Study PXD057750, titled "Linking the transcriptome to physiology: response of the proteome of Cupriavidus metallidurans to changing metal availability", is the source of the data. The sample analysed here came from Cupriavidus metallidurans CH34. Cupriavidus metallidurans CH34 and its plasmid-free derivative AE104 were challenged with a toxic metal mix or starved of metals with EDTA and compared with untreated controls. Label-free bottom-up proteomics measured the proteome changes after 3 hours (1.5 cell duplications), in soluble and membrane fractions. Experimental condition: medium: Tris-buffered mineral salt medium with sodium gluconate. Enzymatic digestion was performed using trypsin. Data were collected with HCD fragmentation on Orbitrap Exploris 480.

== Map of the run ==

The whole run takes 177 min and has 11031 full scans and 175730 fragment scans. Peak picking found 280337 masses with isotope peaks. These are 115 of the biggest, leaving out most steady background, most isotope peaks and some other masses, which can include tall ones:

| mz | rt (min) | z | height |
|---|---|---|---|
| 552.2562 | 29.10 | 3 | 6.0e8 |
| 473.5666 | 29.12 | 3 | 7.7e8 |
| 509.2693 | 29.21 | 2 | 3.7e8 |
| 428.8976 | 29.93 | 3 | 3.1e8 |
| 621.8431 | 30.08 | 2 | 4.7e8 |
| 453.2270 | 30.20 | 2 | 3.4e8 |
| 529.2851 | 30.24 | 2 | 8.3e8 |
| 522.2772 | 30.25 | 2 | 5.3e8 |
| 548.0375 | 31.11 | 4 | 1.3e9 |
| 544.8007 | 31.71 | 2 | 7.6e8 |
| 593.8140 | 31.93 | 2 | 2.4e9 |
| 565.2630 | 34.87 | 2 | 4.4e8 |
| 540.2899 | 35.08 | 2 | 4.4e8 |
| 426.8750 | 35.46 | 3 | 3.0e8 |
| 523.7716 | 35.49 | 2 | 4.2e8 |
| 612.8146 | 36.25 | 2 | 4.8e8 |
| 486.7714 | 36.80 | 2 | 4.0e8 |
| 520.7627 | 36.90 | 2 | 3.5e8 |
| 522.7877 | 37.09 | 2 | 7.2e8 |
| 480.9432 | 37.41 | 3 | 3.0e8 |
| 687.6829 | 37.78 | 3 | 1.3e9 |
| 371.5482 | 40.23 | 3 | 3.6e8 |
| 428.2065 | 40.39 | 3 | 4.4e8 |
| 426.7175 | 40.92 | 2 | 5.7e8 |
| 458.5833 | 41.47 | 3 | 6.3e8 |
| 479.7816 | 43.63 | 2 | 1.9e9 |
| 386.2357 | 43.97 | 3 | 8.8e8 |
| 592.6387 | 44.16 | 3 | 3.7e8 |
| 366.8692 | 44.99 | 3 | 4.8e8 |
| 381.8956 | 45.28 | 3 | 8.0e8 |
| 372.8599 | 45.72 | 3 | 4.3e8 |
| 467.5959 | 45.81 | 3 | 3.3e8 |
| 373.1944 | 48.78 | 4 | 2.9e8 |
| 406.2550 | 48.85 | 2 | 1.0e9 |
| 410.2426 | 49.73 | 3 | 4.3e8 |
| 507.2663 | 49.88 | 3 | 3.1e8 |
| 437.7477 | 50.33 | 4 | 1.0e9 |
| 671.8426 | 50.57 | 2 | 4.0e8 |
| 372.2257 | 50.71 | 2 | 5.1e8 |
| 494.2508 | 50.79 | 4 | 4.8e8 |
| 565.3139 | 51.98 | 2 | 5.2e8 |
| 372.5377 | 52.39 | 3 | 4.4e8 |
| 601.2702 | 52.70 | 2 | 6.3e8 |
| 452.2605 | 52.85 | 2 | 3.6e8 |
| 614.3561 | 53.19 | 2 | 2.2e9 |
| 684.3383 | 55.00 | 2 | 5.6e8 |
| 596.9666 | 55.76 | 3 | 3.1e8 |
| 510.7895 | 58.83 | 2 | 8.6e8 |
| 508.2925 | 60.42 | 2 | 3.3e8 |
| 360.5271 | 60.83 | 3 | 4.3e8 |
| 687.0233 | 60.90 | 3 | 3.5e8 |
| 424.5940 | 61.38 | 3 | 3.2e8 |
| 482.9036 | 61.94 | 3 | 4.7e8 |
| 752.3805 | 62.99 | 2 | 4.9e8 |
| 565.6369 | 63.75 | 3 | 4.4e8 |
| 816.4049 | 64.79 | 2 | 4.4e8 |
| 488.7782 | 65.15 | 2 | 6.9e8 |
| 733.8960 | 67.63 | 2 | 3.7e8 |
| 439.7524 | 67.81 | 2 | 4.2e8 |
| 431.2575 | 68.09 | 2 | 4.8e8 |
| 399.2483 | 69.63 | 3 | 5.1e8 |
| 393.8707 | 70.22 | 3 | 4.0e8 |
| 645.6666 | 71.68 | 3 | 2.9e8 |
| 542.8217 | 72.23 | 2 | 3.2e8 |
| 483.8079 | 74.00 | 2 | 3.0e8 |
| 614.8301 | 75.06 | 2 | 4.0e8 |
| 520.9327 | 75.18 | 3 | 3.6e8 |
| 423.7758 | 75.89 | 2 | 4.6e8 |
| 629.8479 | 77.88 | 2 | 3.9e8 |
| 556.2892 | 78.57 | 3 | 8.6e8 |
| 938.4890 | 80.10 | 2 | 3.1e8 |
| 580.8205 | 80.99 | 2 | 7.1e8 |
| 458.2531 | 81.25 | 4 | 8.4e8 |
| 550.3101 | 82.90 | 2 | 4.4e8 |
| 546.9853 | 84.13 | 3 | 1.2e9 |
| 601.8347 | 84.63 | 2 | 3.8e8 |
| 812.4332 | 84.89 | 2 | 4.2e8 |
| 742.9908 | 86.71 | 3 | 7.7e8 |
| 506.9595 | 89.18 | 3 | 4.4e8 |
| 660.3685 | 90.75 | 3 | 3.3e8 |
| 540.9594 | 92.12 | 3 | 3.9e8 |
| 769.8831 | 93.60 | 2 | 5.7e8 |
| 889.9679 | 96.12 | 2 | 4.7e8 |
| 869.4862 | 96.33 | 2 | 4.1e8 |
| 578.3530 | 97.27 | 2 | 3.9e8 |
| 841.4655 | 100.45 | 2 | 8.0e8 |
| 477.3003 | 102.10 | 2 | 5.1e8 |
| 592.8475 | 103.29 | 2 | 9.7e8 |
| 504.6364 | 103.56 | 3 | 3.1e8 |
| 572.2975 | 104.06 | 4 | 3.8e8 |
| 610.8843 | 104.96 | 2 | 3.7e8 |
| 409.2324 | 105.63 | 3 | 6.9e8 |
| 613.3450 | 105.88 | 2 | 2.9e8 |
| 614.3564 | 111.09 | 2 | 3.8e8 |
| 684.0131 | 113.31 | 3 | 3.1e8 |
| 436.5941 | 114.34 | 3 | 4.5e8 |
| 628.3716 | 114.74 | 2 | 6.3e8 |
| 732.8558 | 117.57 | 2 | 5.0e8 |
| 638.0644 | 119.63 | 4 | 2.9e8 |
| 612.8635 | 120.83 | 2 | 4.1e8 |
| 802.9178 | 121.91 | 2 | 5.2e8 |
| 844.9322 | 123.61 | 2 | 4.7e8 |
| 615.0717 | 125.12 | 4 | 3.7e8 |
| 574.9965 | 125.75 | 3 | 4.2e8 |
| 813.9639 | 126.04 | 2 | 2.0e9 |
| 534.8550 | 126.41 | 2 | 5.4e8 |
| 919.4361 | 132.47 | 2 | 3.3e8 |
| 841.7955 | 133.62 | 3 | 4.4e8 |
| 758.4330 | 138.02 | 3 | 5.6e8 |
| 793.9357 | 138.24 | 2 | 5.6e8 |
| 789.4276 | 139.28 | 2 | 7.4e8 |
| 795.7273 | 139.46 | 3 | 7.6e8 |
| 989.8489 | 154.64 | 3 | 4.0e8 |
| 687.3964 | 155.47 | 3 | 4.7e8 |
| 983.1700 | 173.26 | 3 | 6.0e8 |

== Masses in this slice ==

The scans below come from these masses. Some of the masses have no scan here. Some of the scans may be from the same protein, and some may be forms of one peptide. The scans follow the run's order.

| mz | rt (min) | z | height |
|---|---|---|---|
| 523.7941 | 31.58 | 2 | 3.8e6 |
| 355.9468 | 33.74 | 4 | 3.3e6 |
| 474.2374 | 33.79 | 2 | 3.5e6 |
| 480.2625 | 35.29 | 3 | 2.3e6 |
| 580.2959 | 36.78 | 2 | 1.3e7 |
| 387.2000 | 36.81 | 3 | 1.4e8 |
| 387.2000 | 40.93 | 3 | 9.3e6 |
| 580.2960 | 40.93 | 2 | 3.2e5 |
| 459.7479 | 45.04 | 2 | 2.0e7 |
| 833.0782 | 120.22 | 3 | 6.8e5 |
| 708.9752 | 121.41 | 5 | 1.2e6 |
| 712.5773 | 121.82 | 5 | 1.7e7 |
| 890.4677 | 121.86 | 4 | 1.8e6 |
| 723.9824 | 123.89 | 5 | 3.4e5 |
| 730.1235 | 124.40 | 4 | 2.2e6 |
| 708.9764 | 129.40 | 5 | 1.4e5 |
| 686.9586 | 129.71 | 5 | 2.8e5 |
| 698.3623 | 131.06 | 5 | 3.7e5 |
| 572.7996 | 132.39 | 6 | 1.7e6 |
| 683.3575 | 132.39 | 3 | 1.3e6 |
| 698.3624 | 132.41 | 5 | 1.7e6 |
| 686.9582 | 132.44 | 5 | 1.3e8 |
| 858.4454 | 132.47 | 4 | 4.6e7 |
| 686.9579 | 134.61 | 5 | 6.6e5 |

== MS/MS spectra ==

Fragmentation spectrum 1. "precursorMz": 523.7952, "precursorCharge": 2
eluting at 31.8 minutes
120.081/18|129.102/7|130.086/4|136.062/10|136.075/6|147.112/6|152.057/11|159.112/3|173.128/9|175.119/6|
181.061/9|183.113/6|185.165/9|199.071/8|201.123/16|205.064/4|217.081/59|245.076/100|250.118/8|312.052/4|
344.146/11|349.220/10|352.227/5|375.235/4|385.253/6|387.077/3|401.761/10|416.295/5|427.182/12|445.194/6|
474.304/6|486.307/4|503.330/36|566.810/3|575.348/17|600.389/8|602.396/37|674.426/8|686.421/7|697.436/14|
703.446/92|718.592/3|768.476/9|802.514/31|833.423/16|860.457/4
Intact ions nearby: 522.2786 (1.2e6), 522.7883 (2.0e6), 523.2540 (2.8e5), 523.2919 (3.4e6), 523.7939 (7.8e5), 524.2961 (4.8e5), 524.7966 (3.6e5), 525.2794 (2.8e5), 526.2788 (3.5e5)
Suggested sequence: DEVTVSLRK, 0.99
From: DNA-directed RNA polymerase subunit alpha (rpoA, Q1LI63)
Ions assigned: b2 (245.076) | y6 (703.446) | a2 (217.081) | y5 (602.396) | y4 (503.330) | y7 (802.514) | internal-VT (201.123) | b4-H2O (427.182) | b3 (344.146) | y7^2+ (401.761) | internal-VT-CO (173.128) | y1-H2O (129.102) | y6-NH3 (686.421) | b4 (445.194) | y1 (147.112) | internal-VT-H2O (183.113) | y6^2+ (352.227) | y3 (416.295) | y4-NH3 (486.307) | y1-NH3 (130.086)

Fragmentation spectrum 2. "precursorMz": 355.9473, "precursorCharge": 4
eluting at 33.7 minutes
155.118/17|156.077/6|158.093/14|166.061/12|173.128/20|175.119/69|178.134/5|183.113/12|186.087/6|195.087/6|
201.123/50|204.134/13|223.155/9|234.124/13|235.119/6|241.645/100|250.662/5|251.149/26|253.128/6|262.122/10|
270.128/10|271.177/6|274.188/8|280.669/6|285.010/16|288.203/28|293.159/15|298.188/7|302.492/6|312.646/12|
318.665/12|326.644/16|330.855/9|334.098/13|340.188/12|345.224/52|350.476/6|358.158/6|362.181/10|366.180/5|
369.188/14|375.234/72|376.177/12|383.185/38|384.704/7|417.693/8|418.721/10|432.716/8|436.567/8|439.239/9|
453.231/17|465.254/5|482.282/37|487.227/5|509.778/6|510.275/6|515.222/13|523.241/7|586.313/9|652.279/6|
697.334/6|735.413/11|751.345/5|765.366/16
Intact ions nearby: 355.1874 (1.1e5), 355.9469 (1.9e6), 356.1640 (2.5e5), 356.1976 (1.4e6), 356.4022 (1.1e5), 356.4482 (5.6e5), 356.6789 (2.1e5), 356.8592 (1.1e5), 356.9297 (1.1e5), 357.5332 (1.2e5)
Suggested sequence: LHNRDEVT[-18.0106]VSLR, 0.85
From: DNA-directed RNA polymerase subunit alpha (rpoA, Q1LI63)
Ions assigned: y3 (375.234) | y1 (175.119) | b6^2+ (383.185) | y2 (288.203) | b2 (251.149) | b6 (765.366) | y1-NH3 (158.093) | internal-NRDE (515.222) | b5^2+ (318.665) | a2 (223.155) | b7^2+ (432.716) | y11^3+ (436.567) | y2-NH3 (271.177)

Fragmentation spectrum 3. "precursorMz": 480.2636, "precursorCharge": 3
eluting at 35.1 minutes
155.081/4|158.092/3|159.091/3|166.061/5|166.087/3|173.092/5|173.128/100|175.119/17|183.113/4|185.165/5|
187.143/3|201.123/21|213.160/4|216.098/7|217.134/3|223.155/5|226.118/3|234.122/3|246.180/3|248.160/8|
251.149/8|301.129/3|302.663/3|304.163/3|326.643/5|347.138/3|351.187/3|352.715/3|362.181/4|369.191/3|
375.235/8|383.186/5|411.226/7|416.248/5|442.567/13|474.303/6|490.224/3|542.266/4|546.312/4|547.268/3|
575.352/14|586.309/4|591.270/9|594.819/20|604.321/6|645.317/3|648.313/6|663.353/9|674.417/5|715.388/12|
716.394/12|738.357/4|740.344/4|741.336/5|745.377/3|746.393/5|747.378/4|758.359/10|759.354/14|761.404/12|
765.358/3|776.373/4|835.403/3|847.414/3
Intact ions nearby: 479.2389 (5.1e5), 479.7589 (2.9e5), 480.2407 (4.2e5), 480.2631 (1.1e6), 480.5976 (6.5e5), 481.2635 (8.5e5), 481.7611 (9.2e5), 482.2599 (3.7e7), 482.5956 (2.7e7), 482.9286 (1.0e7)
Against scan 2, this peptide measures about 18.01 Da heavier. Recurring here: scan 2's b2, b6, b6^2+, y1 and y3. Shifted by that mass, divided by the ion's charge: that scan's y11^3+ to 442.567.
Suggested sequence: LHNRDEVTVSLR, 0.99
From: DNA-directed RNA polymerase subunit alpha (rpoA, Q1LI63)
Ions assigned: y10^2+ (594.819) | y1 (175.119) | y5 (575.352) | y11^3+ (442.567) | y11^2+ (663.353) | b2 (251.149) | y3 (375.235) | y4 (474.303) | y6 (674.417) | b6^2+ (383.186) | a2 (223.155) | y10-NH3^2+ (586.309) | b6 (765.358) | y1-NH3 (158.092) | b7-NH3 (847.414)

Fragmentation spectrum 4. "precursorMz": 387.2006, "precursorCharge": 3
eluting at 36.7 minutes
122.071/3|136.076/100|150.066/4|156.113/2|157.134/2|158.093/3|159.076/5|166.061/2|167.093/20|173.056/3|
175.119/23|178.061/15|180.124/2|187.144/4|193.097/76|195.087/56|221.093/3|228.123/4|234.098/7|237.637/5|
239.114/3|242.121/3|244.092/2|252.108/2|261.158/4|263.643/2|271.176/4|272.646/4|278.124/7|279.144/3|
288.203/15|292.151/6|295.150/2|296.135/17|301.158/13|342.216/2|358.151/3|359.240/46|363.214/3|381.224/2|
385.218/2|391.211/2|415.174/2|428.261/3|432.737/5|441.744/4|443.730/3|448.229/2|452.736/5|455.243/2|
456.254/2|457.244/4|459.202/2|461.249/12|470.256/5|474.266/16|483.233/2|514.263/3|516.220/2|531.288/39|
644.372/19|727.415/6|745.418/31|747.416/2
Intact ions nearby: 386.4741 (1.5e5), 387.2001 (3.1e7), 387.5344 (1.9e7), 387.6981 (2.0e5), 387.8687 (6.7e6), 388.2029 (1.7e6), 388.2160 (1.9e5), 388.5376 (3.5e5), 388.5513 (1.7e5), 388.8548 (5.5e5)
Suggested sequence: GYGHTLGN[+0.9840]ALR, 0.99
From: DNA-directed RNA polymerase subunit alpha (rpoA, Q1LI63)
Ions assigned: Imm-Y (136.076) | a2 (193.097) | internal-GH (195.087) | y3 (359.240) | y5 (531.288) | y7 (745.418) | y1 (175.119) | internal-GH-CO (167.093) | y6 (644.372) | internal-GHT (296.135) | y4 (474.266) | y2 (288.203) | y9-H2O^2+ (461.249) | internal-GHT-H2O (278.124) | y7-H2O (727.415) | y9^2+ (470.256) | y8-H2O^2+ (432.737) | y4^2+ (237.637) | y2-NH3 (271.176) | y4-NH3 (457.244) | y8^2+ (441.744) | internal-YGH (358.151) | b2 (221.093) | y1-NH3 (158.093) | internal-HT (239.114) | y5-NH3 (514.263) | internal-GN[+0.9840] (173.056) | b4 (415.174) | y4-H2O (456.254) | b5 (516.220) | internal-YGHT (459.202) | y3^2+ (180.124) | internal-GN[+0.9840]A (244.092) | y3-NH3 (342.216)

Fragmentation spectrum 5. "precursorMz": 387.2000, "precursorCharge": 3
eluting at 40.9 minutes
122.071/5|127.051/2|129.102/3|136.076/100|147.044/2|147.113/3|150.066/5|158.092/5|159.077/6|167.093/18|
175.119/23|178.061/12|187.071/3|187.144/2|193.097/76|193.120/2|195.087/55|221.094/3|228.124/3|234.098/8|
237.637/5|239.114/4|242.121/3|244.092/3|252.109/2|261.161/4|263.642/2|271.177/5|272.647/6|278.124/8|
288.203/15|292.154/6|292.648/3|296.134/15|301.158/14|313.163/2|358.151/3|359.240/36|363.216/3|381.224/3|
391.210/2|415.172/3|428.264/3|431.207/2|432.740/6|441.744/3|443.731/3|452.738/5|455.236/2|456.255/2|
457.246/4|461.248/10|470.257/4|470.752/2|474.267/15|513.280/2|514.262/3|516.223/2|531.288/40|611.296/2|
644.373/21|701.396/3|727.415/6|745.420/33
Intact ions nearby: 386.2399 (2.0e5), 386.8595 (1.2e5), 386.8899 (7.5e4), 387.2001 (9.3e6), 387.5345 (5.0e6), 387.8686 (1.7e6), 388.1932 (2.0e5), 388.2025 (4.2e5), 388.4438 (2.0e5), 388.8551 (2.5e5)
The same precursor as scan 4, but 4 min later. The peaks in common include that scan's y3, y4, y4^2+, y5, y6, y7, y8^2+ and y9^2+.
Suggested sequence: GYGHTLGN[+0.9840]ALR, 0.99
From: DNA-directed RNA polymerase subunit alpha (rpoA, Q1LI63)
Ions assigned: Imm-Y (136.076) | a2 (193.097) | internal-GH (195.087) | y5 (531.288) | y3 (359.240) | y7 (745.420) | y1 (175.119) | y6 (644.373) | internal-GH-CO (167.093) | y4 (474.267) | y2 (288.203) | internal-GHT (296.134) | y9-H2O^2+ (461.248) | internal-GHT-H2O (278.124) | y7-H2O (727.415) | y8-H2O^2+ (432.740) | internal-N[+0.9840]A-CO (159.077) | y1-NH3 (158.092) | y2-NH3 (271.177) | y4^2+ (237.637) | internal-HT (239.114) | y9^2+ (470.257) | b2 (221.094) | internal-YGH (358.151) | internal-N[+0.9840]A (187.071) | internal-GN[+0.9840]A (244.092) | y8^2+ (441.744) | y5-NH3 (514.262) | b4 (415.172) | y4-H2O (456.255) | b6-H2O (611.296) | b5 (516.223)

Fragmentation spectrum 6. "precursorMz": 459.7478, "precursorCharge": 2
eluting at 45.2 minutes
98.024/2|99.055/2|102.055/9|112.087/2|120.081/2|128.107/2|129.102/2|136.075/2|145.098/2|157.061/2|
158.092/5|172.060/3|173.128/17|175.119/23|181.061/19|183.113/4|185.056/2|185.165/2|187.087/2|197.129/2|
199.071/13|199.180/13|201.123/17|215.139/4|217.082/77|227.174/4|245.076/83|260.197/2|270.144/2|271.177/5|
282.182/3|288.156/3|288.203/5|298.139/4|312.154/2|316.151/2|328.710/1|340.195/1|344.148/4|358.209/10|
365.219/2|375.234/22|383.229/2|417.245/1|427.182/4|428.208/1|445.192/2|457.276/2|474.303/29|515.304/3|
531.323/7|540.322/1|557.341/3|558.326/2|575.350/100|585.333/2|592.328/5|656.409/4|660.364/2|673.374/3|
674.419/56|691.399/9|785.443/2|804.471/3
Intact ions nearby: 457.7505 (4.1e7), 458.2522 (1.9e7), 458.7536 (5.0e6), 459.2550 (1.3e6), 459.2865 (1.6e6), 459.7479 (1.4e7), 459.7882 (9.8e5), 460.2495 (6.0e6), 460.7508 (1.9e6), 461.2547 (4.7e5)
Compared with scan 1, this peptide measures about 128.09 Da lighter. Recurring here: scan 1's b2, b3 and b4. Moved by the same mass: that scan's y3 to 288.203 (y2 here), y4 to 375.234 (y3 here), y5 to 474.303 (y4 here), y6 to 575.350 (y5 here), y7 to 674.419 (y6 here).
Suggested sequence: DEVTVSLR, 0.99
From: DNA-directed RNA polymerase subunit alpha (rpoA, Q1LI63)
Ions assigned: y5 (575.350) | b2 (245.076) | a2 (217.082) | y6 (674.419) | y4 (474.303) | y1 (175.119) | y3 (375.234) | internal-VT (201.123) | internal-VT-CO (173.128) | y3-NH3 (358.209) | Imm-E (102.055) | y1-NH3 (158.092) | y2-NH3 (271.177) | y2 (288.203) | internal-VT-H2O (183.113) | y6-H2O (656.409) | b3 (344.148) | b4-H2O (427.182) | y5-H2O (557.341) | internal-TVS (288.156) | b4 (445.192) | a3 (316.151) | y4-NH3 (457.276) | Imm-R-NH3 (112.087) | internal-TVS-H2O (270.144) | y5-NH3 (558.326) | y7-H2O (785.443) | y6-H2O^2+ (328.710)

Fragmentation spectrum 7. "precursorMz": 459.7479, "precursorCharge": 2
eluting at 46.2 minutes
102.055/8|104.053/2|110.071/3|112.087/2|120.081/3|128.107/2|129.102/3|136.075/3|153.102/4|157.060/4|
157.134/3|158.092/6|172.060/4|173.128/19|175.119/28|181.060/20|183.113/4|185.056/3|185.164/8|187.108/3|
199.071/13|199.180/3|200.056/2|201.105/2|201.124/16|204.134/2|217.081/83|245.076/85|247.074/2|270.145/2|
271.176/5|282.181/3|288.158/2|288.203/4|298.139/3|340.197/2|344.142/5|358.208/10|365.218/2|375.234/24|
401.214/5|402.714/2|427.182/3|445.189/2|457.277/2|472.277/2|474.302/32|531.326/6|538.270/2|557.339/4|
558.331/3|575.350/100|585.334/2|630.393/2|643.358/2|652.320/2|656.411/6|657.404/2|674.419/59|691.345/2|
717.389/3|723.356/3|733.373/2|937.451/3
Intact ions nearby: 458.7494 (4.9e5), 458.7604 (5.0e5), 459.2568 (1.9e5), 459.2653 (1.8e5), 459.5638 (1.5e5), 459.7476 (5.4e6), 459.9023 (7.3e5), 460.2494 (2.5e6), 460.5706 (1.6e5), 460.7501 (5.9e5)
The same precursor as scan 6. The peaks in common include that scan's b3, b4, y1, y2, y3, y4, y5 and y6.
Suggested sequence: DEVTVSLR, 0.99
From: DNA-directed RNA polymerase subunit alpha (rpoA, Q1LI63)
Ions assigned: y5 (575.350) | b2 (245.076) | a2 (217.081) | y6 (674.419) | y4 (474.302) | y1 (175.119) | y3 (375.234) | internal-VT-CO (173.128) | internal-VT (201.124) | y3-NH3 (358.208) | Imm-E (102.055) | y1-NH3 (158.092) | y6-H2O (656.411) | y2-NH3 (271.176) | b3 (344.142) | y2 (288.203) | internal-VT-H2O (183.113) | y5-H2O (557.339) | internal-VS (187.108) | b4-H2O (427.182) | Imm-R-NH3 (112.087) | y4-NH3 (457.277) | b4 (445.189)
Probably mixed in: VLPMDVANHPER (3+), giving y3 (401.214) | y4 (538.270) | y5 (652.320) | y6 (723.356) | y8 (937.451)

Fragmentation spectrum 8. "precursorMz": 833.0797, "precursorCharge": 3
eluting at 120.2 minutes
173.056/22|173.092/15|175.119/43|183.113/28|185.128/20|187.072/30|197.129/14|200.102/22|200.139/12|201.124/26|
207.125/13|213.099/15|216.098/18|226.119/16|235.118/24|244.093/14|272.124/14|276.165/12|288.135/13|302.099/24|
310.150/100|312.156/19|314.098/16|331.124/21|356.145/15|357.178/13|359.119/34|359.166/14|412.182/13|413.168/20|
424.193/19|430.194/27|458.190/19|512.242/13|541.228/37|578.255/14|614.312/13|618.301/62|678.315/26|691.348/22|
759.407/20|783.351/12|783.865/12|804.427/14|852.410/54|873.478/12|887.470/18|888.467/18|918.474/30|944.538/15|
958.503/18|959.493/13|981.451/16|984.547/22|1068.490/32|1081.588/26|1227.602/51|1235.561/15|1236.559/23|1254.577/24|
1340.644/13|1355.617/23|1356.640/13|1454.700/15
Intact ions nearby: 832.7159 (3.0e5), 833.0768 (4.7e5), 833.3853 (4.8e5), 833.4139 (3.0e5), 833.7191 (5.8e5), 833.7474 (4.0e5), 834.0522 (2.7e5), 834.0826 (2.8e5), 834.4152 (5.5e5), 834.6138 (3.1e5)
Suggested sequence: DGEGVVTAADIELPHDVEIINPGH, 0.90
From: DNA-directed RNA polymerase subunit alpha (rpoA, Q1LI63)
Ions assigned: y3 (310.150) | y11 (1227.602) | b4 (359.119) | a5 (430.194) | b3 (302.099) | b2 (173.056) | a4 (331.124) | b5 (458.190) | y4 (424.193) | y2 (213.099) | internal-GEG (244.093) | internal-PHDVE (578.255) | y11^2+ (614.312)

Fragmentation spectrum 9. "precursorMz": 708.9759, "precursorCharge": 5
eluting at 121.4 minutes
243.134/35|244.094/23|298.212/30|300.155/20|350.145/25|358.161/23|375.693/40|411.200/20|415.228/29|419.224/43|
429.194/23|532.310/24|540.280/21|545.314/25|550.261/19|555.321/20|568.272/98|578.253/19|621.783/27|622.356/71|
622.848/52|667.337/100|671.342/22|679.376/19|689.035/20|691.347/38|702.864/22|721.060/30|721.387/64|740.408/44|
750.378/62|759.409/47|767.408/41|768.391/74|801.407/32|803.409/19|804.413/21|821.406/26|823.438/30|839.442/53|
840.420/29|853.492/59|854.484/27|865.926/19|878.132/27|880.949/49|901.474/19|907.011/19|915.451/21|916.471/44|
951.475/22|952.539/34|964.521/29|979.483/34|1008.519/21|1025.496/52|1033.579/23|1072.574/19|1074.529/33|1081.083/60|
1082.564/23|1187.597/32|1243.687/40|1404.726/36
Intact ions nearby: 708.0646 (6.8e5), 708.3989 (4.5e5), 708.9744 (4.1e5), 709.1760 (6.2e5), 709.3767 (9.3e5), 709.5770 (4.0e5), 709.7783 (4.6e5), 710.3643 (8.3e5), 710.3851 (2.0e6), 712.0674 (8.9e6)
Suggested sequence: KD[-18.0106]GEGVVTAADIELPHDVEIINPGHVIAHLSAGGK, 0.25; KDGE[-18.0106]GVVTAADIELPHDVEIINPGHVIAHLSAGGK, 0.15
Localization is not certain.
From: DNA-directed RNA polymerase subunit alpha (rpoA, Q1LI63), if the peptide is right
Ions assigned, assuming the first: b7 (667.337) | b6 (568.272) | b8 (768.391) | y13^2+ (622.356) | b8-H2O (750.378) | y21^2+ (1081.083) | y9 (853.492) | b9 (839.442) | b11 (1025.496) | y8 (740.408) | y5 (419.224) | y13 (1243.687) | b8-H2O^2+ (375.693) | internal-PHDVEI (691.347) | internal-IE (243.134) | y10 (952.539) | b19^2+ (979.483) | y21^3+ (721.060) | y13^3+ (415.228) | b9-H2O (821.406) | y11^2+ (545.314) | internal-PHD (350.145) | y6 (532.310) | internal-GEG (244.094) | internal-DIE (358.161) | a6 (540.280) | internal-ADI (300.155) | y26^3+ (901.474) | y11-NH3 (1072.574) | b6-H2O (550.261) | y14^2+ (679.376)

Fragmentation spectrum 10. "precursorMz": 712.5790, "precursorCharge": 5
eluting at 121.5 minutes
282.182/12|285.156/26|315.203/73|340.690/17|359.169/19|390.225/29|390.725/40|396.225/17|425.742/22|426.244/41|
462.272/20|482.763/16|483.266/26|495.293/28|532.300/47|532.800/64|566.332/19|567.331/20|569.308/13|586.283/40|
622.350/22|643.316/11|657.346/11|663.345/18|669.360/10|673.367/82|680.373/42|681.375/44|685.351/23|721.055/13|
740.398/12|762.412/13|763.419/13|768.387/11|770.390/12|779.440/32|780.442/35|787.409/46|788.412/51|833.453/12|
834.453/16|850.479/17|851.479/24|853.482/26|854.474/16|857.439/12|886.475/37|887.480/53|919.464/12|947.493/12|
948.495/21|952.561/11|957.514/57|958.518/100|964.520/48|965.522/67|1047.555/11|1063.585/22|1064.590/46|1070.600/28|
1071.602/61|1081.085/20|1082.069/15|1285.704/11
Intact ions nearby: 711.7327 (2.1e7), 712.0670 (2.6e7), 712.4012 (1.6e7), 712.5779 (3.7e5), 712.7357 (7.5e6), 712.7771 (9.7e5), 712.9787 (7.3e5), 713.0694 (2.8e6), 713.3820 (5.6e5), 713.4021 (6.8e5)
Suggested sequence: KDGEGVVTAADIELPHDVEIINPGHVIAHLSAGGK, 0.90
From: DNA-directed RNA polymerase subunit alpha (rpoA, Q1LI63)
Ions assigned: y11-H2O (1071.602) | y6 (532.300) | b6 (586.283) | y9 (853.482) | b7 (685.351) | y13^2+ (622.350) | y21^2+ (1081.085) | y21^3+ (721.055) | y8 (740.398) | b9 (857.439) | b8-H2O (768.387) | b30^3+ (1047.555) | b13^2+ (643.316) | y10 (952.561) | y7 (669.360)

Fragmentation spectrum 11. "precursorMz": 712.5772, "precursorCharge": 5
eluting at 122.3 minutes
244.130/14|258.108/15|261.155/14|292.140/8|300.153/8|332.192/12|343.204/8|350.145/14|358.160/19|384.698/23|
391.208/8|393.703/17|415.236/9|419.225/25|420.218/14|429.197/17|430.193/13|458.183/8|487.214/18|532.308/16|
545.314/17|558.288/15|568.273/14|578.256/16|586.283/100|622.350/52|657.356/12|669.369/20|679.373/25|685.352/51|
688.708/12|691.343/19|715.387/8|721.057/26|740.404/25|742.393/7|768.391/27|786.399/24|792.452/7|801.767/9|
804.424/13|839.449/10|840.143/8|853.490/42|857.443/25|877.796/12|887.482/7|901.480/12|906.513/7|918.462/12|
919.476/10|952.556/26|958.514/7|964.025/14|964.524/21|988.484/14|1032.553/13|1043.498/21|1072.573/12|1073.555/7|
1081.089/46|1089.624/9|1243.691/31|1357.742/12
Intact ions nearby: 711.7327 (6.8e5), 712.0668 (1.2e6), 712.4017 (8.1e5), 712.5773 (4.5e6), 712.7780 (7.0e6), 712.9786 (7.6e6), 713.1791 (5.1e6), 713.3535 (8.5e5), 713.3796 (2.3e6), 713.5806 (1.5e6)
The same precursor as scan 10. The peaks in common include scan 10's y6, y7, y8, y9, y10, y13^2+, y21^2+ and y21^3+.
Suggested sequence: KDGEGVVTAADIELPHDVEIINPGHVIAHLSAGGK, 0.99
From: DNA-directed RNA polymerase subunit alpha (rpoA, Q1LI63)
Ions assigned: b6 (586.283) | y13^2+ (622.350) | b7 (685.352) | y21^2+ (1081.089) | y9 (853.490) | y13 (1243.691) | b8-H2O (768.391) | y21^3+ (721.057) | y10 (952.556) | y5 (419.225) | y8 (740.404) | y14^2+ (679.373) | b9 (857.443) | b8 (786.399) | b8-H2O^2+ (384.698) | y19^2+ isotope (964.524) | b11 (1043.498) | y7 (669.369) | b14-NH3^2+ (691.343) | internal-DIE (358.160) | b5 (487.214) | y11^2+ (545.314) | b8^2+ (393.703) | internal-ADIE (429.197) | y6 (532.308) | internal-PHDVE (578.256) | a6 (558.288) | internal-AAD (258.108) | y19^2+ (964.025) | b19^2+ (988.484) | b9-H2O^2+ (420.218) | internal-PHD (350.145) | b2 (244.130) | b6-H2O (568.273) | y3 (261.155) | b4 (430.193) | y20^2+ (1032.553) | y26^3+ (901.480) | y4 (332.192) | a7 (657.356) | y14 (1357.742) | y25^3+ (877.796) | y20^3+ (688.708) | y24^3+ (839.449) | y23^3+ (801.767) | y13^3+ (415.236) | y11 (1089.624) | internal-PGHV (391.208) | internal-PGH (292.140) | y18^2+ (906.513) | y16^2+ (792.452)

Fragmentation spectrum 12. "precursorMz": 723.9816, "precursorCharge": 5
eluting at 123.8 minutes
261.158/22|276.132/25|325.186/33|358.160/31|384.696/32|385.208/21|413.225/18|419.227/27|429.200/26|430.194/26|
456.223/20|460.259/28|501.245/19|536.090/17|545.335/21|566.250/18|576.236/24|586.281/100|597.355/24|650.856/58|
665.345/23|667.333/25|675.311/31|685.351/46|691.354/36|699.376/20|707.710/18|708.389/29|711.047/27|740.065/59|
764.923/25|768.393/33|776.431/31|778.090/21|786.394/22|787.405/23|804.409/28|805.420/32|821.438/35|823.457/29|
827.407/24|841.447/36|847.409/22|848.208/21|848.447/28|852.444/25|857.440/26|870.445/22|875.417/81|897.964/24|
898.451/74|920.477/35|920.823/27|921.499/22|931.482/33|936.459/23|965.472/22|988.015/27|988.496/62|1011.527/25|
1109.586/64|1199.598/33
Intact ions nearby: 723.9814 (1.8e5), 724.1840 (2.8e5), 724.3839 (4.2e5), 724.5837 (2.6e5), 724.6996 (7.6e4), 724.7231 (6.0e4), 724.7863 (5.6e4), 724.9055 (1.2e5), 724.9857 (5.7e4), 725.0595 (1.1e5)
Suggested sequence: KDGEGVVTAADIELPHDVEIINPGHVIAH[+57.0215]LSAGGK, 0.20; KDGEGVVTAADIELPHDVEIINPGH[+57.0215]VIAHLSAGGK, 0.15
Localization is not certain.
From: DNA-directed RNA polymerase subunit alpha (rpoA, Q1LI63), if the peptide is right
Ions assigned, assuming the first: b6 (586.281) | y21^2+ (1109.586) | b19^2+ (988.496) | y21^3+ (740.065) | y13^2+ (650.856) | b7 (685.351) | b14-NH3^2+ (691.354) | y26^3+ (920.477) | b8-H2O (768.393) | internal-INP (325.186) | b8-H2O^2+ (384.696) | internal-DIE (358.160) | y7-H2O (708.389) | y5 (419.227) | internal-ADIE (429.200) | b4 (430.194) | b9 (857.440) | b7-H2O (667.333) | y3 (261.158) | b8 (786.394) | internal-EGVV (385.208) | y14-NH3^2+ (699.376) | b10-NH3^2+ (456.223) | y20^3+ (707.710)

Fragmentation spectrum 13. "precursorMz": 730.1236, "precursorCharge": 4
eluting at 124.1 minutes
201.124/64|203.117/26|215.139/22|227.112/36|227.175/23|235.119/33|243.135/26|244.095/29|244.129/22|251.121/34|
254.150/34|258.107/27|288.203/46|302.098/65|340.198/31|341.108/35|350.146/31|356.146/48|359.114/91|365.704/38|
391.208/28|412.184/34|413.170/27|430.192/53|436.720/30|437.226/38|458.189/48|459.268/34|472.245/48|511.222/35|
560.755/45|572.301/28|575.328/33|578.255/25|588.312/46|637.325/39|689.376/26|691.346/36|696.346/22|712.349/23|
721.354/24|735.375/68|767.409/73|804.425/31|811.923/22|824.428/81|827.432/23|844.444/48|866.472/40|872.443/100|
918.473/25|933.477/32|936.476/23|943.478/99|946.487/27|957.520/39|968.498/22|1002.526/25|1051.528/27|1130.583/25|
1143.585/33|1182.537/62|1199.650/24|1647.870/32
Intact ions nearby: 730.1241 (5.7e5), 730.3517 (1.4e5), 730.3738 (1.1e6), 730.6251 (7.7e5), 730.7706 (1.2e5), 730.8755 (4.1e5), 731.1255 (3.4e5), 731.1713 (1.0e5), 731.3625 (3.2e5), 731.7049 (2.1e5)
Compared with scan 8, the neutral mass is about 420.25 Da heavier. The peaks in common include scan 8's b3, b4 and b5. Moved by the same mass, divided by the ion's charge: that scan's y4 to 844.444 (y8 here), y11 to 1647.870 (y15 here), y11^2+ to 824.428 (y15^2+ here).
Suggested sequence: DGEGVVTAADIELPHDVEIINPGHVIAH, 0.90
From: DNA-directed RNA polymerase subunit alpha (rpoA, Q1LI63)
Ions assigned: b4 (359.114) | y15^2+ (824.428) | y14-NH3^2+ (767.409) | b3 (302.098) | a5 (430.192) | b5 (458.189) | y8 (844.444) | y9 (957.520) | y7^2+ (365.704) | y2 (227.112) | b4-H2O (341.108) | internal-PGHVIA (575.328) | y15 (1647.870) | y3 (340.198) | internal-PHD (350.146) | internal-GEG (244.095) | internal-PGHV (391.208) | internal-AAD (258.107) | internal-PHDVE (578.255) | y21^2+ (1130.583) | y11 (1199.650) | y17-H2O^2+ (936.476) | y8-NH3 (827.432) | internal-TAA (244.129)

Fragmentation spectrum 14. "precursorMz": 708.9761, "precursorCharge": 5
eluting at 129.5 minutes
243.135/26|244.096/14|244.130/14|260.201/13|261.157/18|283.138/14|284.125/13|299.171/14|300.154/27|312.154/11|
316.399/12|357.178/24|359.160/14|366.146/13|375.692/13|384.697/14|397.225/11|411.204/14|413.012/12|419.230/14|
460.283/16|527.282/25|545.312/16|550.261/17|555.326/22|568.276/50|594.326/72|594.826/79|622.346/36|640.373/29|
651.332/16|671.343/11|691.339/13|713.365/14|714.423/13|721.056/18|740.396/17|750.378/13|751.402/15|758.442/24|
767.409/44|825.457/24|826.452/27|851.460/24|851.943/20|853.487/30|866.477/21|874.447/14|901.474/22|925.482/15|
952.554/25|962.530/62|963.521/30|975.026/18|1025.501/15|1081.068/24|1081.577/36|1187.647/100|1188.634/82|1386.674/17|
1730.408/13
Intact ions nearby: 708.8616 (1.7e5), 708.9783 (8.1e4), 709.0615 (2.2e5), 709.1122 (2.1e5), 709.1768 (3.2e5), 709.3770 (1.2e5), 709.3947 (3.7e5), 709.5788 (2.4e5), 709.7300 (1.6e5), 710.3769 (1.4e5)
Suggested sequence: no confident match

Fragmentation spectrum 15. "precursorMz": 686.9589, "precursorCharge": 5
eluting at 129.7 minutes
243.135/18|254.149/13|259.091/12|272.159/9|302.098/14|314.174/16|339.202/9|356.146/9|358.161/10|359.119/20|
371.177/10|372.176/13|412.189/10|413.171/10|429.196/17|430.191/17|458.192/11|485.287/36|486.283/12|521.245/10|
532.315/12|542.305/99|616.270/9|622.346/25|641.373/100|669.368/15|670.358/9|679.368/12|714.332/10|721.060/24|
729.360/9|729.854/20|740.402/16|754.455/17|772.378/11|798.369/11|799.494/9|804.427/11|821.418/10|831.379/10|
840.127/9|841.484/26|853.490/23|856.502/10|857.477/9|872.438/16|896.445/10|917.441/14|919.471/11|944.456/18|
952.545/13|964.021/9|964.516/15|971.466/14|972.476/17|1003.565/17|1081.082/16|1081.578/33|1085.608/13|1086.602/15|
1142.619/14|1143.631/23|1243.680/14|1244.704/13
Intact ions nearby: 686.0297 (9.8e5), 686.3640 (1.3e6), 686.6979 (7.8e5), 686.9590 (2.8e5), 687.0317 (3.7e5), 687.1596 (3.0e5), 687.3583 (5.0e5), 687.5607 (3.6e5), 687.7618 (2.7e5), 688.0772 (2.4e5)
Against scan 11, the neutral mass is about 128.09 Da lighter. Shared peaks include scan 11's y9, y10, y13, y13^2+, y14^2+, y19^2+, y21^2+ and y21^3+. Moved by the same mass: scan 11's b4 to 302.098 (b3 here), b5 to 359.119 (b4 here), b6 to 458.192 (b5 here).
Suggested sequence: DGEGVVTAADIELPHDVEIINPGHVIAHLSAGGK, 0.90
From: DNA-directed RNA polymerase subunit alpha (rpoA, Q1LI63)
Ions assigned: y21^2+ isotope (1081.578) | y13^2+ (622.346) | y21^3+ (721.060) | y9 (853.490) | b4 (359.119) | a5 (430.191) | internal-ADIE (429.196) | y21^2+ (1081.082) | y8 (740.402) | y7 (669.368) | y19^2+ isotope (964.516) | b3 (302.098) | y13 (1243.680) | y10 (952.545) | internal-VTA-H2O (254.149) | y14^2+ (679.368) | y6 (532.315) | b5 (458.192) | internal-DIE (358.161) | y14-H2O^2+ (670.358) | internal-VTA (272.159) | y19^2+ (964.021)
Probably mixed in: AELADDVTVGPFSIVGPNVR (3+), giving y5 (542.305) | y6 (641.373) | b7 (714.332) | y7 (754.455) | y8 (841.484) | b10 (971.466) | y10 (1085.608)

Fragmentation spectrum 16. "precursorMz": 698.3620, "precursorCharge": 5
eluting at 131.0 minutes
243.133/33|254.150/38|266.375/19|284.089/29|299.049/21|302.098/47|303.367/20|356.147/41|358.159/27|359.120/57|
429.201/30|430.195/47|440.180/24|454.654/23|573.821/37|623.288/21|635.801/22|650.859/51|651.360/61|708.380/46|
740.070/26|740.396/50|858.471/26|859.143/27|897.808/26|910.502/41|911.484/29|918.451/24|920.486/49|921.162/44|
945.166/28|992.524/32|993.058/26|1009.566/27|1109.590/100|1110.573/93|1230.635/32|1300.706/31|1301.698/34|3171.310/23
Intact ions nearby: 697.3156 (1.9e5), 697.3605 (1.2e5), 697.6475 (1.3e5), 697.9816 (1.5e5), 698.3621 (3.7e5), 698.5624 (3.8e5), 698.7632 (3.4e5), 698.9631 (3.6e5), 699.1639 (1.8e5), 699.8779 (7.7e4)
Suggested sequence: DGEGVVTAADIELPHDVEIINPGHVIAH[+57.0215]LSAGGK, 0.20; DGEGVVTAADIELPHDVEIINPGH[+57.0215]VIAHLSAGGK, 0.05; DGEGVVTAADIELPHDVEIINPGHVIAHLSAGGK[+57.0215], 0.05
Localization is not certain.
From: DNA-directed RNA polymerase subunit alpha (rpoA, Q1LI63), if the peptide is right
Ions assigned, assuming the first: y21^2+ (1109.590) | y13^2+ isotope (651.360) | b4 (359.120) | y13^2+ (650.859) | y26^3+ (920.486) | b3 (302.098) | y7-H2O (708.380) | y9 (910.502) | y11^2+ (573.821) | internal-IE (243.133) | y23^2+ (1230.635) | y19^2+ (992.524) | y13 (1300.706) | internal-ADIE (429.201) | b3-H2O (284.089) | y10 (1009.566) | internal-DIE (358.159) | y21^3+ (740.070) | b26^3+ (897.808) | y24^3+ (858.471) | b5-H2O (440.180)

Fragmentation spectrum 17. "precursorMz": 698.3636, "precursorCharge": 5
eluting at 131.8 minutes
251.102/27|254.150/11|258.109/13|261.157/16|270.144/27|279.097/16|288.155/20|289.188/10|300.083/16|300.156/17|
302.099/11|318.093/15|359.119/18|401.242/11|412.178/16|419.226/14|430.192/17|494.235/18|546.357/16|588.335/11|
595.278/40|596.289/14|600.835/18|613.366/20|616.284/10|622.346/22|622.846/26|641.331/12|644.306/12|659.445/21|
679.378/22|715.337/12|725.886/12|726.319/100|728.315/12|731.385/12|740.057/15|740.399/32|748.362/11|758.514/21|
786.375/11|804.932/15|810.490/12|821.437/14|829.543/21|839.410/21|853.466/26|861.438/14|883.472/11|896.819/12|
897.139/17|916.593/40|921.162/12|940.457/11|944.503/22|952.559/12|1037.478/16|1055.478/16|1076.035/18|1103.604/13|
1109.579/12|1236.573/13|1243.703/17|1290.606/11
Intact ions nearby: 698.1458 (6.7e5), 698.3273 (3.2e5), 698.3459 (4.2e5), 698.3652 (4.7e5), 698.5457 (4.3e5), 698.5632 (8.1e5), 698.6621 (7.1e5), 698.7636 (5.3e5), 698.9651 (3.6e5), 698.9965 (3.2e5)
Suggested sequence: unknown

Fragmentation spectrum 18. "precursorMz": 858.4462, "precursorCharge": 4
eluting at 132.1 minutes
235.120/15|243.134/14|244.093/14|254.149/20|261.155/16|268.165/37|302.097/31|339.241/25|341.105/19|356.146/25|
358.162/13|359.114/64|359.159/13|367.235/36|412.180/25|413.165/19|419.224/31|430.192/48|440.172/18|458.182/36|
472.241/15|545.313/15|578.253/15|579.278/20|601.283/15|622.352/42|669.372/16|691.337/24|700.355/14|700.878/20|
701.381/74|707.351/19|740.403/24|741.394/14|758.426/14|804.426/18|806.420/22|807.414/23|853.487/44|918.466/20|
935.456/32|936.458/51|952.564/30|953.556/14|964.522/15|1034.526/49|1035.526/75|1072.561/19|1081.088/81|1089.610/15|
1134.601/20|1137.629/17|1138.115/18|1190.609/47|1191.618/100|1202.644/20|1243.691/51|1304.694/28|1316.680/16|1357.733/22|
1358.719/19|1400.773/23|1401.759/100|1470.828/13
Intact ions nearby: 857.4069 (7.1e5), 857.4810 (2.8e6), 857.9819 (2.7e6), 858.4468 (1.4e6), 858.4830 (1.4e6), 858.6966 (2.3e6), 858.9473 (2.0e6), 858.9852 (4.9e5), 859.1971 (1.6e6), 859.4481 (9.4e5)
Same neutral mass as scan 15, at another charge, but 2 min later. The peaks in common include that scan's b5, y7, y8, y9, y10, y13, y13^2+ and y21^2+.
Suggested sequence: DGEGVVTAADIELPHDVEIINPGHVIAHLSAGGK, 0.90
From: DNA-directed RNA polymerase subunit alpha (rpoA, Q1LI63)
Ions assigned: y21^2+ (1081.088) | b4 (359.114) | y13 (1243.691) | a5 (430.192) | y9 (853.487) | y13^2+ (622.352) | b5 (458.182) | y5 (419.224) | b3 (302.097) | y10 (952.564) | internal-PHDVEI (691.337) | y8 (740.403) | y14 (1357.733) | y21-NH3^2+ (1072.561) | b4-H2O (341.105) | b5-H2O (440.172) | y22^2+ (1137.629) | y7 (669.372) | y3 (261.155) | internal-PHDVE (578.253) | y11 (1089.610) | y11^2+ (545.313) | internal-GEG (244.093) | y15 (1470.828) | internal-TAAD (359.159) | internal-DIE (358.162)
Probably mixed in: SLLPIGVVEVQGEFAR (2+), giving y6 (707.351) | y7 (806.420) | y8 (935.456) | y9 (1034.526) | y11 (1190.609)

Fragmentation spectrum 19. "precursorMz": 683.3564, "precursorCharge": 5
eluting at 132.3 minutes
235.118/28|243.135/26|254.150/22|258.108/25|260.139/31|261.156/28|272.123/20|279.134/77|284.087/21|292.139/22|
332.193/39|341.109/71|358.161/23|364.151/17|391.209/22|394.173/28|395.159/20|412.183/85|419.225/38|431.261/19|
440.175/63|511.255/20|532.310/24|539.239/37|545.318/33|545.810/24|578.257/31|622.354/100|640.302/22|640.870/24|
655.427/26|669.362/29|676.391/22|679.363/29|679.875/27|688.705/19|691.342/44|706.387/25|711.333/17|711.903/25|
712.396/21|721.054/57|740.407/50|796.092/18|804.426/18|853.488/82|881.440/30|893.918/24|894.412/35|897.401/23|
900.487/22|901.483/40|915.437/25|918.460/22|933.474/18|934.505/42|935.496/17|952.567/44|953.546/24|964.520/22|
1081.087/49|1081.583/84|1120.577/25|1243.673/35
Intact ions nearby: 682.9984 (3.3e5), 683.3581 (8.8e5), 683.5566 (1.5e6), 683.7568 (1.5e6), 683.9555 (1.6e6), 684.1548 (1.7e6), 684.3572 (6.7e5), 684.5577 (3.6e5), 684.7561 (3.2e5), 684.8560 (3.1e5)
Against scan 18, this peptide measures about 18.01 Da lighter. Shared peaks include scan 18's y7, y8, y9, y10, y11^2+, y13, y13^2+ and y21^2+. Moved by the same mass: scan 18's b3 to 284.087, b4 to 341.109, b5 to 440.175.
Suggested sequence: D[-18.0106]GEGVVTAADIELPHDVEIINPGHVIAHLSAGGK, 0.55; DGE[-18.0106]GVVTAADIELPHDVEIINPGHVIAHLSAGGK, 0.30
Localization is not certain.
From: DNA-directed RNA polymerase subunit alpha (rpoA, Q1LI63)
Ions assigned, assuming the first: y13^2+ (622.354) | a5 (412.183) | y21^2+ isotope (1081.583) | y9 (853.488) | b4 (341.109) | b5 (440.175) | y21^3+ (721.054) | y8 (740.407) | y21^2+ (1081.087) | y10 (952.567) | internal-PHDVEI (691.342) | y26^3+ (901.483) | y4 (332.193) | y5 (419.225) | b6 (539.239) | y13 (1243.673) | y11^2+ (545.318) | internal-PHDVE (578.257) | y14^2+ (679.363) | y7 (669.362) | y3 (261.156) | internal-PH (235.118) | internal-IE (243.135) | b18^2+ (915.437) | internal-AAD (258.108) | y6 (532.310) | internal-DIE (358.161) | b10 (897.401) | internal-PGH (292.139) | b7 (640.302) | internal-PGHV (391.209) | b3 (284.087) | a6 (511.255) | y20^3+ (688.705) | b8 (711.333)

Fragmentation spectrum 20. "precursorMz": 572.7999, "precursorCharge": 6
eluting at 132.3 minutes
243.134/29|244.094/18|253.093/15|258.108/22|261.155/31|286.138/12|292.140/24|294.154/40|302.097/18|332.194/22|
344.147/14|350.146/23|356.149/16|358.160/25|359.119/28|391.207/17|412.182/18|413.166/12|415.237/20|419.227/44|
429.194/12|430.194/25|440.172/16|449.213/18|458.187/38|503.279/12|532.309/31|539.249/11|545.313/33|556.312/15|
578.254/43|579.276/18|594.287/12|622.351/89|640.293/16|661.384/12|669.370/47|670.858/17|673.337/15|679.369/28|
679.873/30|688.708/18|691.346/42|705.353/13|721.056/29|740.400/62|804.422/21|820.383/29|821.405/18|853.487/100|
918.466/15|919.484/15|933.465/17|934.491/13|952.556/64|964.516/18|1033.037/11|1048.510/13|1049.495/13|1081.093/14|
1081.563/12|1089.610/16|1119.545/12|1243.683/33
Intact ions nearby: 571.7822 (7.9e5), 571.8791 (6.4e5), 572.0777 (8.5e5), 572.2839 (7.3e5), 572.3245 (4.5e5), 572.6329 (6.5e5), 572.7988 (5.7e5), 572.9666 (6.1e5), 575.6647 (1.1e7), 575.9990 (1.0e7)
Suggested sequence: DGEGVVTAADIELPHDVEIINPGHVIAHLSAGGK selected as M+1, 0.85
From: DNA-directed RNA polymerase subunit alpha (rpoA, Q1LI63)
Ions assigned: y9 (853.487) | y13^2+ (622.351) | y10 (952.556) | y8 (740.400) | y7 (669.370) | y5 (419.227) | internal-PHDVE (578.254) | internal-GHV (294.154) | b5 (458.187) | y13 (1243.683) | y11^2+ (545.313) | y6 (532.309) | y3 (261.155) | y14^2+ isotope (679.873) | y21^3+ (721.056) | internal-IE (243.134) | b4 (359.119) | y14^2+ (679.369) | internal-DIE (358.160) | a5 (430.194) | internal-PGH (292.140) | internal-PHD (350.146) | internal-AAD (258.108) | y4 (332.194) | y13^3+ (415.237) | b3 (302.097) | internal-GEG (244.094) | internal-PHDV (449.213) | y20^3+ (688.708) | y14-NH3^2+ (670.858) | internal-PGHV (391.207) | b5-H2O (440.172) | y11 (1089.610) | b7-H2O (640.293) | internal-HD (253.093) | internal-DVE (344.147) | y21^2+ (1081.093) | internal-EGV (286.138) | internal-ADIE (429.194) | b6-H2O (539.249)

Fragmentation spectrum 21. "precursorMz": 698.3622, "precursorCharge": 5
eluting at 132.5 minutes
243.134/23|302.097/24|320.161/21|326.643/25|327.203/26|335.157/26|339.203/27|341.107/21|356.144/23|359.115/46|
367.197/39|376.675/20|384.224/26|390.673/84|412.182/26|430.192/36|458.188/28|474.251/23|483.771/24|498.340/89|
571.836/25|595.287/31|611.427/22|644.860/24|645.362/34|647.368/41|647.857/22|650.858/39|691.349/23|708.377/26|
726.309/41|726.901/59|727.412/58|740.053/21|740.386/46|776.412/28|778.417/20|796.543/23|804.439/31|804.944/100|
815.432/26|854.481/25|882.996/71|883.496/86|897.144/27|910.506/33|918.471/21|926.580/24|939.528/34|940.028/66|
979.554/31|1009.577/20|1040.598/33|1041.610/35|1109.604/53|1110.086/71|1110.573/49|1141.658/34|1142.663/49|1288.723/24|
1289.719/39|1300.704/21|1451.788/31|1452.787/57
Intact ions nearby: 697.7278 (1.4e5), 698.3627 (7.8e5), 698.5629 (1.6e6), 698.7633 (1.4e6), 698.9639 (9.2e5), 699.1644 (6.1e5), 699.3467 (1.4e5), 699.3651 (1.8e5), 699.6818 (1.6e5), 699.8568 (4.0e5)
Suggested sequence: DGEGVVTAADIELPHDVEIINPGHVIAH[+57.0215]LSAGGK, 0.30; DGEGVVTAADIELPHDVEIINPGHVIAHLSAGGK[+57.0215], 0.10
Localization is not certain.
From: DNA-directed RNA polymerase subunit alpha (rpoA, Q1LI63), if the peptide is right
Ions assigned, assuming the first: y21^2+ (1109.604) | b4 (359.115) | y21^3+ isotope (740.386) | y13^2+ (650.858) | a5 (430.192) | y9 (910.506) | b5 (458.188) | y7-H2O (708.377) | b3 (302.097) | y13 (1300.704) | b4-H2O (341.107) | y21^3+ (740.053) | y10 (1009.577)

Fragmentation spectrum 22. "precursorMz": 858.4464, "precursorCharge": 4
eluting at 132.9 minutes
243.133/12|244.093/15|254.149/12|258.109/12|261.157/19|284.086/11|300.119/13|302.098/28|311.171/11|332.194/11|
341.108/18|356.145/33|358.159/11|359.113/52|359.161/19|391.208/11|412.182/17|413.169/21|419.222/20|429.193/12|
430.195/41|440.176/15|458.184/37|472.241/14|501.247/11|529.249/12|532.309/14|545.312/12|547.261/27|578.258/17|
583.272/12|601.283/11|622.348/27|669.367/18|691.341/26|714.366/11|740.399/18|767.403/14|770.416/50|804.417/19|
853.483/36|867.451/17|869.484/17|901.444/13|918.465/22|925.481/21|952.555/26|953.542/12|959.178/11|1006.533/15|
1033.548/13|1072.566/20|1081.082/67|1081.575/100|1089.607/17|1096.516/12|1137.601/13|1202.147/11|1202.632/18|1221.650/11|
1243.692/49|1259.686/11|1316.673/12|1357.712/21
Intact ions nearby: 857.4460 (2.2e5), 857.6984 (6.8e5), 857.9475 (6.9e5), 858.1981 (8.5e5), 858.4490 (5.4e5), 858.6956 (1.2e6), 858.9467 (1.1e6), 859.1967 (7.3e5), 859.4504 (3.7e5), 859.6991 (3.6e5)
The same precursor as scan 18. Recurring here: scan 18's y9, y10, y11, y11^2+, y13, y13^2+, y14 and y21^2+.
Suggested sequence: DGEGVVTAADIELPHDVEIINPGHVIAHLSAGGK, 0.99
From: DNA-directed RNA polymerase subunit alpha (rpoA, Q1LI63)
Ions assigned: y21^2+ isotope (1081.575) | y21^2+ (1081.082) | b4 (359.113) | y13 (1243.692) | a5 (430.195) | b5 (458.184) | y9 (853.483) | b3 (302.098) | y13^2+ (622.348) | internal-PHDVEI (691.341) | y10 (952.555) | y14 (1357.712) | y5 (419.222) | y21-NH3^2+ (1072.566) | y3 (261.157) | y8 (740.399) | y7 (669.367) | b4-H2O (341.108) | y11 (1089.607) | internal-PHDVE (578.258) | b5-H2O (440.176) | internal-GEG (244.093) | y6 (532.309) | y22^2+ (1137.601) | y11^2+ (545.312) | internal-IE (243.133) | internal-AAD (258.109) | y23^2+ (1202.147) | b3-H2O (284.086) | internal-PGHV (391.208) | internal-DIE (358.159) | y4 (332.194)

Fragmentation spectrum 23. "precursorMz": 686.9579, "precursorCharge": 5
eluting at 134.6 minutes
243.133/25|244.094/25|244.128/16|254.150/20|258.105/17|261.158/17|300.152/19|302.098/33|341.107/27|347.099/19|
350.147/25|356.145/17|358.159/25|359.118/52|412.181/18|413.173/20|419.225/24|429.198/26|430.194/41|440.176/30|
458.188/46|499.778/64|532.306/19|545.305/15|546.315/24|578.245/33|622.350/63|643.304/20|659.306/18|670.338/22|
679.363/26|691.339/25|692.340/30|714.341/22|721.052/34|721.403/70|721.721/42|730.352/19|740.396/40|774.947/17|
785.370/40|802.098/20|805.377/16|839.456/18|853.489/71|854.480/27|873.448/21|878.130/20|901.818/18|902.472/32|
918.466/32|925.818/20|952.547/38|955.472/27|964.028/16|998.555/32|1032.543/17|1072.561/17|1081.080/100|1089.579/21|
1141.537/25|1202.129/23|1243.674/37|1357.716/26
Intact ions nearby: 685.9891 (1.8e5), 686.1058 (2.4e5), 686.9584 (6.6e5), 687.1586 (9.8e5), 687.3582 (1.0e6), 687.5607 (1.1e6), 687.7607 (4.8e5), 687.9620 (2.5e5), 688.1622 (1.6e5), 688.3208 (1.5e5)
Same neutral mass as scan 18, at another charge, but 2 min later. Shared peaks include scan 18's y8, y9, y10, y11^2+, y13, y13^2+, y14 and y21^2+.
Suggested sequence: DGEGVVTAADIELPHDVEIINPGHVIAHLSAGGK, 0.99
From: DNA-directed RNA polymerase subunit alpha (rpoA, Q1LI63)
Ions assigned: y21^2+ (1081.080) | y9 (853.489) | y13^2+ (622.350) | b4 (359.118) | b5 (458.188) | a5 (430.194) | y8 (740.396) | y10 (952.547) | y13 (1243.674) | y21^3+ (721.052) | b3 (302.098) | b5-H2O (440.176) | b4-H2O (341.107) | y14 (1357.716) | internal-ADIE (429.198) | y14^2+ (679.363) | internal-IE (243.133) | internal-DIE (358.159) | internal-PHDVEI (691.339) | internal-PHD (350.147) | internal-GEG (244.094) | y5 (419.225) | y23^2+ (1202.129) | internal-ADI (300.152) | y6 (532.306) | y24^3+ (839.456) | y3 (261.158) | y21-NH3^2+ (1072.561) | y20^2+ (1032.543) | internal-AAD (258.105) | y19^2+ (964.028) | y3-NH3 (244.128) | y11^2+ (545.305)

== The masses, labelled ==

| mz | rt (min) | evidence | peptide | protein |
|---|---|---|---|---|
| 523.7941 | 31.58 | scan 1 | DEVTVSLRK | rpoA |
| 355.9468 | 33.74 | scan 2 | LHNRDEVT[-18.0106]VSLR | rpoA |
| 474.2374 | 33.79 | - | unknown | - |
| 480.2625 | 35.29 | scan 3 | LHNRDEVTVSLR | rpoA |
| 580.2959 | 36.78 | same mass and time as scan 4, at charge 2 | GYGHTLGN[+0.9840]ALR | rpoA |
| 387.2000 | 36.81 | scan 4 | GYGHTLGN[+0.9840]ALR | rpoA |
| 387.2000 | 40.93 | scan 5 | GYGHTLGN[+0.9840]ALR | rpoA |
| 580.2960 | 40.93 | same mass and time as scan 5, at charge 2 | GYGHTLGN[+0.9840]ALR | rpoA |
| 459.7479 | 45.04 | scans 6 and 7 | DEVTVSLR | rpoA |
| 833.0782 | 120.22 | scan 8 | DGEGVVTAADIELPHDVEIINPGH | rpoA |
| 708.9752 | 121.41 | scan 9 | KD[-18.0106]GEGVVTAADIELPHDVEIINPGHVIAHLSAGGK (only a guess) | rpoA, if the peptide is right |
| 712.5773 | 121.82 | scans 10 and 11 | KDGEGVVTAADIELPHDVEIINPGHVIAHLSAGGK | rpoA |
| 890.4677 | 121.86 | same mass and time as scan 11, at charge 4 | KDGEGVVTAADIELPHDVEIINPGHVIAHLSAGGK | rpoA |
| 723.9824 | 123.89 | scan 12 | KDGEGVVTAADIELPHDVEIINPGHVIAH[+57.0215]LSAGGK (only a guess) | rpoA, if the peptide is right |
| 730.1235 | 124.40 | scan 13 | DGEGVVTAADIELPHDVEIINPGHVIAH | rpoA |
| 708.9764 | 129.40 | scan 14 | unknown | - |
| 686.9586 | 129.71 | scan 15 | DGEGVVTAADIELPHDVEIINPGHVIAHLSAGGK | rpoA |
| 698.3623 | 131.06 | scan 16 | DGEGVVTAADIELPHDVEIINPGHVIAH[+57.0215]LSAGGK (only a guess) | rpoA, if the peptide is right |
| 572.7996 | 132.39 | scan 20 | DGEGVVTAADIELPHDVEIINPGHVIAHLSAGGK selected as M+1 | rpoA |
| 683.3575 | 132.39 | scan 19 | D[-18.0106]GEGVVTAADIELPHDVEIINPGHVIAHLSAGGK (site uncertain) | rpoA |
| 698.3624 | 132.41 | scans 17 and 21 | DGEGVVTAADIELPHDVEIINPGHVIAH[+57.0215]LSAGGK (only a guess) | rpoA, if the peptide is right |
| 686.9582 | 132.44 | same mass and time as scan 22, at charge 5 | DGEGVVTAADIELPHDVEIINPGHVIAHLSAGGK | rpoA |
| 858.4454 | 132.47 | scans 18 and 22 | DGEGVVTAADIELPHDVEIINPGHVIAHLSAGGK | rpoA |
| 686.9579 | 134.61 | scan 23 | DGEGVVTAADIELPHDVEIINPGHVIAHLSAGGK | rpoA |

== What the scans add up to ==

- Scans 1, 2, 3, 4, 5, 6, 7, 8, 10, 11, 13, 15, 18, 19, 20, 22 and 23: 8 peptides of DNA-directed RNA polymerase subunit alpha (rpoA, Q1LI63). These scans cover residues 31-41 and 89-135 of its 326 residues. Scans 9, 12, 16 and 21 may belong here too.